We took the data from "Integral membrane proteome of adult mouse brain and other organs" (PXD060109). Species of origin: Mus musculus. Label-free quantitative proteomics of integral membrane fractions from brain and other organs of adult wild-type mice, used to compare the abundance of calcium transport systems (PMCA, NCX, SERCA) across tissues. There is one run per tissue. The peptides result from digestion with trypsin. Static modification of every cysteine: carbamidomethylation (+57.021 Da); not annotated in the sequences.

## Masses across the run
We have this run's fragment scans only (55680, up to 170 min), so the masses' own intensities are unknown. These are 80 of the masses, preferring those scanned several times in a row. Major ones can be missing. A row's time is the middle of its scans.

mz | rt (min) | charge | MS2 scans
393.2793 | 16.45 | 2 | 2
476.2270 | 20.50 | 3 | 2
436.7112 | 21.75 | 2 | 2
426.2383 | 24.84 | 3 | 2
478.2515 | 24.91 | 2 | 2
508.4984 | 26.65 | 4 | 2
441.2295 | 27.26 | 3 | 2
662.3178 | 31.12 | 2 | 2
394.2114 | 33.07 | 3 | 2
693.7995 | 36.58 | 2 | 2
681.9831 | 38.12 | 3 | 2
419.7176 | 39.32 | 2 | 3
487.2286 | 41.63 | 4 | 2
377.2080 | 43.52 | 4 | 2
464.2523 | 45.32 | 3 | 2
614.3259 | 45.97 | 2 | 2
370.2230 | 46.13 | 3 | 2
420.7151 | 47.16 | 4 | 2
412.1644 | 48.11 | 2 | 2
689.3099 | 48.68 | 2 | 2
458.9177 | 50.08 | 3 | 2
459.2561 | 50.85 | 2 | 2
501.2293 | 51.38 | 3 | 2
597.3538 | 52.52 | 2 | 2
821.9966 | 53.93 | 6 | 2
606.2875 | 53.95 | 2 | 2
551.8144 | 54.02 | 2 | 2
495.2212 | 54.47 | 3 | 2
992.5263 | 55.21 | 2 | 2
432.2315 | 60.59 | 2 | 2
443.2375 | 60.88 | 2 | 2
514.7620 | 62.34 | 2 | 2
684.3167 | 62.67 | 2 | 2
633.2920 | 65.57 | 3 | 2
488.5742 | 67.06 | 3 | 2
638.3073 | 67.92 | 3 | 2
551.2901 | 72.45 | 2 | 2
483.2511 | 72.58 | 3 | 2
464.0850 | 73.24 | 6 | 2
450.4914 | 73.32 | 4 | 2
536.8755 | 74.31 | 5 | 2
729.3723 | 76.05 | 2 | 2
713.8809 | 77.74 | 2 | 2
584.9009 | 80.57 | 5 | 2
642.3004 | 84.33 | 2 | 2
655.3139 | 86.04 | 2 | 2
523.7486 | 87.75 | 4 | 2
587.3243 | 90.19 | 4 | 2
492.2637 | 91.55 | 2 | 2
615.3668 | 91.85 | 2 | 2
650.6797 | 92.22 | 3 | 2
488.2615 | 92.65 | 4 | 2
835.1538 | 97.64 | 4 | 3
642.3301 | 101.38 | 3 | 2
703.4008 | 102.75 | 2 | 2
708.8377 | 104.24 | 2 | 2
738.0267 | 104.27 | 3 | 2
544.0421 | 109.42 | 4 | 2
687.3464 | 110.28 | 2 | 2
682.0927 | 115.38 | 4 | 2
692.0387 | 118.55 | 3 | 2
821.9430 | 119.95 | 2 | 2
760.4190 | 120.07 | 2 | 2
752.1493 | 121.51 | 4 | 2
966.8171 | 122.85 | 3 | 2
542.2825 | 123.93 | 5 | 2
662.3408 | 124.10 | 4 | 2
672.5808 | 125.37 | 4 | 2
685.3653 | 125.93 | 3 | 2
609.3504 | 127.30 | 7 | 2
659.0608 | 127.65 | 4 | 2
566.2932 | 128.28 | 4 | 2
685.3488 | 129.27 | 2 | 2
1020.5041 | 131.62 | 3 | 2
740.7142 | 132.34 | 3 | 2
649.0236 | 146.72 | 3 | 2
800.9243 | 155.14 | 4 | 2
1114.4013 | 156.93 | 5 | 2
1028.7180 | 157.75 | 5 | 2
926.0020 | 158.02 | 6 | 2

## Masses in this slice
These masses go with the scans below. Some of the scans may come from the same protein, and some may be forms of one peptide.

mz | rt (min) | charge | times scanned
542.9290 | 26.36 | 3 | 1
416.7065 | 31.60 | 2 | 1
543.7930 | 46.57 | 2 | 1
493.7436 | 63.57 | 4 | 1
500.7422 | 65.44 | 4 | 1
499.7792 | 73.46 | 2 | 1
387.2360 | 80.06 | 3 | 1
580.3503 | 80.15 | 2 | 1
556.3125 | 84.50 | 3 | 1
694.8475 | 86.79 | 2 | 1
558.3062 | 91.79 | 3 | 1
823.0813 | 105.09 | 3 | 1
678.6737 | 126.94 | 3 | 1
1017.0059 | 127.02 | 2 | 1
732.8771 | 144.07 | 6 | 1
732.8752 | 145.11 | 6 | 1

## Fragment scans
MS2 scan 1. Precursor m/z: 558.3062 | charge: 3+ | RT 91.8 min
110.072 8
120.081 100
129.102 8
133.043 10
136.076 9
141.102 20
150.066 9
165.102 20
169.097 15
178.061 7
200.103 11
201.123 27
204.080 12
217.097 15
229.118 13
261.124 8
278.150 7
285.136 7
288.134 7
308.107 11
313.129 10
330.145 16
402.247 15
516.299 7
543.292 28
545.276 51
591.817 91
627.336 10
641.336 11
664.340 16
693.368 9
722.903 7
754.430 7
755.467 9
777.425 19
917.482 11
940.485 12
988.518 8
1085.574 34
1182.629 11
Assigned peaks: 402.25: y4 | 693.37: y6 | 516.30: y9++ | 722.90: y13++ | 229.12: b2 | 627.34: b11-H2O++ | 201.12: a2 | 136.08: imm. Y
ID: DLAVENPIKYQGLGR (prob. 0.90)
Protein: Mitochondrial chaperone BCS1 (Bcs1l, Q9CZP5)

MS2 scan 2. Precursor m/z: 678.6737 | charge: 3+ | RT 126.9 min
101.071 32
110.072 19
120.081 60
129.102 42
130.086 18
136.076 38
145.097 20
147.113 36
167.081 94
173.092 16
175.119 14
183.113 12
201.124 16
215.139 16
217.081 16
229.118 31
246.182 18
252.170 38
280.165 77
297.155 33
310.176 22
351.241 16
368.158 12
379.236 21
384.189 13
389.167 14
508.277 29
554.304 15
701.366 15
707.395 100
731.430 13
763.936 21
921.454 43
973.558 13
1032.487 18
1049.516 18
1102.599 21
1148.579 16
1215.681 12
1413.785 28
Assigned peaks: 147.11: y1 | 310.18: y2 | 554.30: y4 | 701.37: y5 | 921.45: y7 | 1049.52: y8 | 1148.58: y9 | 173.09: b2 | 389.17: b4 | 129.10: y1-H2O | 130.09: y1-NH3 | 1032.49: y8-NH3 | 145.10: a2 | 297.16: int(PAQ) | 368.16: int(GYF) | 384.19: int(SPAQ) | 101.07: imm. Q | 120.08: imm. F | 136.08: imm. Y
ID: ATSEISPAQVQGYFMLYK picked at isotope +1 (prob. 0.99)
Protein: Mitochondrial chaperone BCS1 (Bcs1l, Q9CZP5)

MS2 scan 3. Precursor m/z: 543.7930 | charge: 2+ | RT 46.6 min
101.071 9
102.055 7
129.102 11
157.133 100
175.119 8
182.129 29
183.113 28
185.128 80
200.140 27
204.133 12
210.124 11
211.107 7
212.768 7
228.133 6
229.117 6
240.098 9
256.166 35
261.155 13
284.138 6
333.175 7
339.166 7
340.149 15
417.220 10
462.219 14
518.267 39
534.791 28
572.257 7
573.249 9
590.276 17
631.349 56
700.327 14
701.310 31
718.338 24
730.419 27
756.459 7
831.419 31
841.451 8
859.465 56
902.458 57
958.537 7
Assigned peaks: 204.13: y2 | 333.18: y3 | 462.22: y4 | 590.28: y5 | 718.34: y6 | 831.42: y7 | 902.46: y8 | 185.13: b2 | 256.17: b3 | 129.10: y1-H2O | 573.25: y5-NH3 | 700.33: y6-H2O | 701.31: y6-NH3 | 157.13: a2 | 534.79: p-H2O++ | 101.07: imm. Q | 102.06: imm. E
ID: ALALQQEEGK (prob. 0.99)
Protein: Mitochondrial chaperone BCS1 (Bcs1l, Q9CZP5)

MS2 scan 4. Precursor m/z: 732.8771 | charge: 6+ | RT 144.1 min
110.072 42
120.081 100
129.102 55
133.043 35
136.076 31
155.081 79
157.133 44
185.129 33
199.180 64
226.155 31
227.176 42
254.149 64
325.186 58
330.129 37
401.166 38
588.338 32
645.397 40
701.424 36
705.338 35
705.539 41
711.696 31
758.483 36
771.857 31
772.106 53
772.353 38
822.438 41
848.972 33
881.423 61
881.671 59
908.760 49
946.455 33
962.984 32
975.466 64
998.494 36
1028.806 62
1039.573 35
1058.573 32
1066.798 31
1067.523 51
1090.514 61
Assigned peaks: 822.44: y6 | 962.98: y15++ | 711.70: y17+++ | 908.76: y21+++ | 946.46: y22+++ | 975.47: y23+++ | 1028.81: y24+++ | 227.18: b2 | 758.48: b7 | 199.18: a2 | 254.15: int(PGV) | 325.19: int(PGVA) | 110.07: imm. H | 120.08: imm. F | 133.04: imm. C(cam) | 136.08: imm. Y
ID: LLTFVLALPGVALCSLNCWMHAGHHERPEFIPYHHLR (prob. 0.90)
Protein: Cytochrome c oxidase subunit 6A2, mitochondrial (Cox6a2, P43023)

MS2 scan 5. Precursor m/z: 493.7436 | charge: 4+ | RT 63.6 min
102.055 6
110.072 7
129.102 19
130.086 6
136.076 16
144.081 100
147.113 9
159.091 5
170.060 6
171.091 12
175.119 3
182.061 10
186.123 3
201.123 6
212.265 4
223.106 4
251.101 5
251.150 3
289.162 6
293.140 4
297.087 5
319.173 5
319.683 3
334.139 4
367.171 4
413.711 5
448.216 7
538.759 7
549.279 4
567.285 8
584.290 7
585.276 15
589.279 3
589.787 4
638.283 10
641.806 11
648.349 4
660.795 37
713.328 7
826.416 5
Assigned peaks: 175.12: y1 | 319.17: y3 | 448.22: y4 | 585.28: y5 | 293.14: y5++ | 713.33: y6 | 826.42: y7 | 413.71: y7++ | 538.76: y9++ | 589.28: y10++ | 367.17: b3 | 567.29: b5 | 549.28: b5-H2O | 648.35: b6-H2O | 102.06: imm. E | 110.07: imm. H | 136.08: imm. Y
ID: TQHLSVETSYLQHESGR (prob. 0.99)
Protein: Mitochondrial chaperone BCS1 (Bcs1l, Q9CZP5)

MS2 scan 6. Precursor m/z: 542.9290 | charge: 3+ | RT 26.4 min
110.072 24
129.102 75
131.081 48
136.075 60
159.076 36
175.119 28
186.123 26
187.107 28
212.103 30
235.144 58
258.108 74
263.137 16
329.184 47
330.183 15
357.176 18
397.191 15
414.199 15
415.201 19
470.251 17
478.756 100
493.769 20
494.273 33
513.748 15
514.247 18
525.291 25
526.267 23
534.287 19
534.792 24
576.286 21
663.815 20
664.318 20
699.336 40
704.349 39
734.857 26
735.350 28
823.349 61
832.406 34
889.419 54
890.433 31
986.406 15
Assigned peaks: 175.12: y1 | 576.29: y4 | 704.35: y6 | 832.41: y8 | 889.42: y9 | 513.75: y10++ | 663.82: y13++ | 699.34: y14++ | 734.86: y15++ | 159.08: b2 | 212.10: b3-H2O | 131.08: a2 | 110.07: imm. H | 514.25: y10++ isotope | 664.32: y13++ isotope
ID: ASAAKGDHGGAGANTWR (prob. 0.99)
Protein: Cytochrome c oxidase subunit 6A2, mitochondrial (Cox6a2, P43023)

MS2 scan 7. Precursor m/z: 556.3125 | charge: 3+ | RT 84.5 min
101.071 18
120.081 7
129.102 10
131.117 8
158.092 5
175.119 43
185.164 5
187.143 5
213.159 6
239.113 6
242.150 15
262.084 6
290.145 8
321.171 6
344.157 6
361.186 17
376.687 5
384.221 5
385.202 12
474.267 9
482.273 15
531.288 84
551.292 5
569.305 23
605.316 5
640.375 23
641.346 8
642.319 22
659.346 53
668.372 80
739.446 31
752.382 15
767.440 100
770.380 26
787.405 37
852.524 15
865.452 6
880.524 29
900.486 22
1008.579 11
Assigned peaks: 175.12: y1 | 290.15: y2 | 361.19: y3 | 474.27: y4 | 531.29: y5 | 659.35: y6 | 787.41: y7 | 900.49: y8 | 482.27: b4 | 569.31: b5 | 668.37: b6 | 767.44: b7 | 384.22: b7++ | 880.52: b8 | 1008.58: b9 | 158.09: y1-NH3 | 344.16: y3-NH3 | 642.32: y6-NH3 | 321.17: y6-H2O++ | 770.38: y7-NH3 | 385.20: y7-H2O++ | 551.29: b5-H2O | 640.38: a6 | 739.45: a7 | 852.52: a8 | 185.16: int(VL-CO) | 213.16: int(VL) | 242.15: int(LQ) | 101.07: imm. Q
ID: RPLDSVVLQQGLADR (prob. 0.99)
Protein: Mitochondrial chaperone BCS1 (Bcs1l, Q9CZP5)

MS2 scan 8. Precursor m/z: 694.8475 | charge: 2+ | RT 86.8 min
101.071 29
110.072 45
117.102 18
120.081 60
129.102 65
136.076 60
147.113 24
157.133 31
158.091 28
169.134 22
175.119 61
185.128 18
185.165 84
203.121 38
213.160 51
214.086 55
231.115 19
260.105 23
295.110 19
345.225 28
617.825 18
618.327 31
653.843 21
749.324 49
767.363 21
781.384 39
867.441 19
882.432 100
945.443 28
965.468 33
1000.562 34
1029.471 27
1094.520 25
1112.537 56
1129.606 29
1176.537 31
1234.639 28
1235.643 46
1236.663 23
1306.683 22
Assigned peaks: 175.12: y1 | 781.38: y6 | 882.43: y7 | 1029.47: y8 | 1176.54: y9 | 213.16: b2 | 158.09: y1-NH3 | 965.47: y8-CH4SO | 1112.54: y9-CH4SO | 185.17: a2 | 120.08: imm. F | 136.08: imm. Y
ID: IVFM[+15.9949]TTNYIDR (prob. 0.99)
Protein: Mitochondrial chaperone BCS1 (Bcs1l, Q9CZP5)

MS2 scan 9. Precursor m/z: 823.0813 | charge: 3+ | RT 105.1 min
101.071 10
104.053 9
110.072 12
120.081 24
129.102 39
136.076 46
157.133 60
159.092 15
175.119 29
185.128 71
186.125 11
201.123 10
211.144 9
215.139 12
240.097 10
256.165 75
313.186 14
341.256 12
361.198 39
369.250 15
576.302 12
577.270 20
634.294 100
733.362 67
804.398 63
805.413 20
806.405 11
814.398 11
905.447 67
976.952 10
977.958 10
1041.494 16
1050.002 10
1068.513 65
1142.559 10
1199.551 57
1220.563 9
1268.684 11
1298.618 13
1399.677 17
Assigned peaks: 175.12: y1 | 361.20: y2 | 577.27: y4 | 634.29: y5 | 733.36: y6 | 804.40: y7 | 905.45: y8 | 1068.51: y9 | 1199.55: y10 | 1298.62: y11 | 1399.68: y12 | 1050.00: y18++ | 185.13: b2 | 256.17: b3 | 369.25: b4 | 1268.68: b12 | 576.30: b11-H2O++ | 157.13: a2 | 341.26: a4 | 186.13: int(GK) | 201.12: int(TV) | 313.19: int(ALQ) | 101.07: imm. Q | 104.05: imm. M | 136.08: imm. Y | 159.09: imm. W
ID: ALALQQEEGKTVMYTAVGSEWR (prob. 0.99)
Protein: Mitochondrial chaperone BCS1 (Bcs1l, Q9CZP5)

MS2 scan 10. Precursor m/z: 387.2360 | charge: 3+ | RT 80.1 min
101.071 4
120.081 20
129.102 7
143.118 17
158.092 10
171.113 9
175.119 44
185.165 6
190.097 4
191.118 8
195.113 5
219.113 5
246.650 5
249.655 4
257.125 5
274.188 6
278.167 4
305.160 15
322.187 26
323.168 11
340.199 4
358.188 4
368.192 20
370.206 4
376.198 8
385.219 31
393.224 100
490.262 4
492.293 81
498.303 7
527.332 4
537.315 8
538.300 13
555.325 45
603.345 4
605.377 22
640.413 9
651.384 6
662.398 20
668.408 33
Assigned peaks: 175.12: y1 | 322.19: y2 | 393.22: y3 | 492.29: y4 | 246.65: y4++ | 605.38: y5 | 662.40: y6 | 385.22: b4 | 498.30: b5 | 249.66: b5++ | 555.33: b6 | 278.17: b6++ | 668.41: b7 | 158.09: y1-NH3 | 305.16: y2-NH3 | 376.20: y3-NH3 | 120.08: b3-H2O++ | 368.19: b4-NH3 | 537.32: b6-H2O | 538.30: b6-NH3 | 651.38: b7-NH3 | 527.33: a6 | 640.41: a7 | 143.12: int(LG-CO) | 171.11: int(LG) | 191.12: int(AF-CO) | 219.11: int(AF) | 257.13: int(GAQ) | 370.21: int(GAQL) | 101.07: imm. Q
ID: KGAQLGLVAFR (prob. 0.99)
Protein: Mitochondrial chaperone BCS1 (Bcs1l, Q9CZP5)

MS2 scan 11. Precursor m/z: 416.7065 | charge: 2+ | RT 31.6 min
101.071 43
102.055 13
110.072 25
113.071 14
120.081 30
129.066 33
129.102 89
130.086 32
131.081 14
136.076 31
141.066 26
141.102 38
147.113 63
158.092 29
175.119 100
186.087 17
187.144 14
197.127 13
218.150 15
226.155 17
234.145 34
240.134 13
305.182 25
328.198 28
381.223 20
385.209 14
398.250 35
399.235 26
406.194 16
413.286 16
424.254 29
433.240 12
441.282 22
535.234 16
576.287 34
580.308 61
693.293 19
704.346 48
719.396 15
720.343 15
Compared with scan 6, the neutral mass is about 794.37 Da lighter. Recurring here: that scan's y1, y4 and y6.
Assigned peaks: 175.12: y1 | 576.29: y4 | 704.35: y6 | 129.07: b2 | 186.09: b3 | 101.07: a2 | 158.09: a3
ID: GAGANTWR (prob. 0.90)
Protein: Cytochrome c oxidase subunit 6A2, mitochondrial (Cox6a2, P43023)

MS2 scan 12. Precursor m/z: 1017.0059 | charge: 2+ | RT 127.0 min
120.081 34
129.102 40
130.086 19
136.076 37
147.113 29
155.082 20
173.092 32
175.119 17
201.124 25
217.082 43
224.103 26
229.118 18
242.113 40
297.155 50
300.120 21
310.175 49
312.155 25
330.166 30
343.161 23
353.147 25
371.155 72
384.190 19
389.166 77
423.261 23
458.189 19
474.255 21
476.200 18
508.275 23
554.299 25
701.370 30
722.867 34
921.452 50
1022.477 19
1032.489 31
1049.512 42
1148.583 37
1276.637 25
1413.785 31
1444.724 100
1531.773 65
Assigned peaks: 147.11: y1 | 310.18: y2 | 423.26: y3 | 554.30: y4 | 701.37: y5 | 921.45: y7 | 1049.51: y8 | 1148.58: y9 | 1276.64: y10 | 1444.72: y12 | 722.87: y12++ | 1531.77: y13 | 173.09: b2 | 389.17: b4 | 129.10: y1-H2O | 130.09: y1-NH3 | 1032.49: y8-NH3 | 155.08: b2-H2O | 242.11: b3-H2O | 371.16: b4-H2O | 201.12: int(IS) | 217.08: int(SE) | 297.16: int(PAQ) | 312.16: int(SEI-H2O) | 330.17: int(SEI) | 384.19: int(SPAQ) | 120.08: imm. F | 136.08: imm. Y
ID: ATSEISPAQVQGYFMLYK (prob. 0.99)
Protein: Mitochondrial chaperone BCS1 (Bcs1l, Q9CZP5)

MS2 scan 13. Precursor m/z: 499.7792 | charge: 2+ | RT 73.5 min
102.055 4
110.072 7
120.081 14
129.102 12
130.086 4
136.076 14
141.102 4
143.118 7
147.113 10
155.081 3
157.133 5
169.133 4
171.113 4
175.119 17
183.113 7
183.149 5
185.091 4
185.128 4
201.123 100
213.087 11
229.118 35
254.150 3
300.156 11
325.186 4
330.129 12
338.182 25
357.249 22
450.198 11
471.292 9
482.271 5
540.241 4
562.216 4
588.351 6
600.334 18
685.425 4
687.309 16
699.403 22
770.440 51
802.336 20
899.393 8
Assigned peaks: 147.11: y1 | 357.25: y3 | 471.29: y4 | 600.33: y5 | 699.40: y6 | 770.44: y7 | 229.12: b2 | 300.16: b3 | 129.10: y1-H2O | 130.09: y1-NH3 | 201.12: a2 | 143.12: int(AV-CO) | 157.13: int(LA-CO) | 171.11: int(AV) | 185.13: int(LA) | 325.19: int(NPI) | 102.06: imm. E
ID: DLAVENPIK (prob. 0.99)
Protein: Mitochondrial chaperone BCS1 (Bcs1l, Q9CZP5)
Probably co-isolated: VPDFSDYR/2 at m/z 499.73, with 175.12: y1 | 338.18: y2 | 540.24: y4 | 687.31: y5 | 802.34: y6 | 899.39: y7

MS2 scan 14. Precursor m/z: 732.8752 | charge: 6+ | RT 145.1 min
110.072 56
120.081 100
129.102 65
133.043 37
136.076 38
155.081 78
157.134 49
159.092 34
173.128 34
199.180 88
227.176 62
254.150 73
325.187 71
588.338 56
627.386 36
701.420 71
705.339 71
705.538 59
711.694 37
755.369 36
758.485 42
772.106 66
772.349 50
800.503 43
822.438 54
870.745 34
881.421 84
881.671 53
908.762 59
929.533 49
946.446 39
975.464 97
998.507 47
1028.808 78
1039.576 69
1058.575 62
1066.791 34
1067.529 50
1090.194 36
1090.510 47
Same precursor as scan 4. Shared peaks include scan 4's b2, b7, y6, y17+++, y21+++, y22+++, y23+++ and y24+++.
Assigned peaks: 822.44: y6 | 998.51: y16++ | 711.69: y17+++ | 755.37: y18+++ | 870.75: y20+++ | 908.76: y21+++ | 946.45: y22+++ | 975.46: y23+++ | 1028.81: y24+++ | 227.18: b2 | 758.49: b7 | 199.18: a2 | 155.08: int(PG) | 254.15: int(PGV) | 325.19: int(PGVA) | 110.07: imm. H | 120.08: imm. F | 133.04: imm. C(cam) | 136.08: imm. Y | 159.09: imm. W
ID: LLTFVLALPGVALCSLNCWMHAGHHERPEFIPYHHLR (prob. 0.90)
Protein: Cytochrome c oxidase subunit 6A2, mitochondrial (Cox6a2, P43023)

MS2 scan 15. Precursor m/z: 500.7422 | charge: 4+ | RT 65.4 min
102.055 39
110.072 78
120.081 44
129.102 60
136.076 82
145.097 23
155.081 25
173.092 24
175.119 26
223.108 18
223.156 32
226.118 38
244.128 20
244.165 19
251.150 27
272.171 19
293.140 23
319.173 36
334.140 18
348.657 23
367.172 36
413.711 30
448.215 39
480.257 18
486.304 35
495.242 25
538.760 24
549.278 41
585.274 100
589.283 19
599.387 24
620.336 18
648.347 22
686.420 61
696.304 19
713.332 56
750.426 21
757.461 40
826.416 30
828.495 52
Assigned peaks: 175.12: y1 | 319.17: y3 | 448.22: y4 | 585.27: y5 | 293.14: y5++ | 713.33: y6 | 826.42: y7 | 413.71: y7++ | 495.24: y8++ | 538.76: y9++ | 367.17: b3 | 480.26: b4 | 696.30: y6-NH3 | 348.66: y6-NH3++ | 549.28: b5-H2O | 648.35: b6-H2O | 223.16: int(HL-CO) | 251.15: int(HL) | 102.06: imm. E | 110.07: imm. H | 136.08: imm. Y
ID: TQHLSVET[+27.9949]SYLQHESGR (prob. 0.35) or TQHLS[+27.9949]VETSYLQHESGR (prob. 0.05)
Protein: Mitochondrial chaperone BCS1 (Bcs1l, Q9CZP5), if the peptide is right

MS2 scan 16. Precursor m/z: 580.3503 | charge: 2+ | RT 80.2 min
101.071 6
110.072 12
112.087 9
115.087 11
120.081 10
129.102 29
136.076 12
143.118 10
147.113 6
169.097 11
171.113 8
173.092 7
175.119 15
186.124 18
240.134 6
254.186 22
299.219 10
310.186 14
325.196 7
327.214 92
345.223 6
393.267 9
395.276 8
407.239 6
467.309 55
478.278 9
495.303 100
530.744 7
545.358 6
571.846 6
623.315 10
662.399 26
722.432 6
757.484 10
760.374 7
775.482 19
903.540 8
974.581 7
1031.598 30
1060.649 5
Assigned peaks: 175.12: y1 | 662.40: y6 | 775.48: y7 | 903.54: y8 | 974.58: y9 | 1031.60: y10 | 186.12: b2 | 169.10: b2-NH3 | 240.13: b3-NH3 | 101.07: imm. Q | 112.09: imm. R-NH3 | 120.08: imm. F
ID: KGAQLGLVAFR (prob. 0.99)
Protein: Mitochondrial chaperone BCS1 (Bcs1l, Q9CZP5)

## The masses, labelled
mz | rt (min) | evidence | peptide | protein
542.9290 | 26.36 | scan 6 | ASAAKGDHGGAGANTWR | Cox6a2
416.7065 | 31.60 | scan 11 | GAGANTWR | Cox6a2
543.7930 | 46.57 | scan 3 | ALALQQEEGK | Bcs1l
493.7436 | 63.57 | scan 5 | TQHLSVETSYLQHESGR | Bcs1l
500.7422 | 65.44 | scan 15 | TQHLSVET[+27.9949]SYLQHESGR (only a guess) | Bcs1l, if the peptide is right
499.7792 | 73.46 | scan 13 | DLAVENPIK | Bcs1l
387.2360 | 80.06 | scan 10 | KGAQLGLVAFR | Bcs1l
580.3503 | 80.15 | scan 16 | KGAQLGLVAFR | Bcs1l
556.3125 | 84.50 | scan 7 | RPLDSVVLQQGLADR | Bcs1l
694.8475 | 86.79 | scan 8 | IVFM[+15.9949]TTNYIDR | Bcs1l
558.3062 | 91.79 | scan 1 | DLAVENPIKYQGLGR | Bcs1l
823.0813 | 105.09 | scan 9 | ALALQQEEGKTVMYTAVGSEWR | Bcs1l
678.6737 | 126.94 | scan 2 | ATSEISPAQVQGYFMLYK picked at isotope +1 | Bcs1l
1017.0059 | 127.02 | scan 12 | ATSEISPAQVQGYFMLYK | Bcs1l
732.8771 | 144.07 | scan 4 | LLTFVLALPGVALCSLNCWMHAGHHERPEFIPYHHLR | Cox6a2
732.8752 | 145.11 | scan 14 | LLTFVLALPGVALCSLNCWMHAGHHERPEFIPYHHLR | Cox6a2

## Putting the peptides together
- Scans 1, 2, 3, 5, 7, 8, 9, 10, 12, 13 and 16: 9 peptides of Mitochondrial chaperone BCS1 (Bcs1l, Q9CZP5). These scans cover residues 34-44, 74-90, 156-177, 186-200, 292-306, 326-336 and 387-404 of its 418 residues. Scan 15 may belong here too.
- Scans 4, 6, 11 and 14: 3 peptides of Cytochrome c oxidase subunit 6A2, mitochondrial (Cox6a2, P43023). These scans cover residues 13-66 of its 97 residues.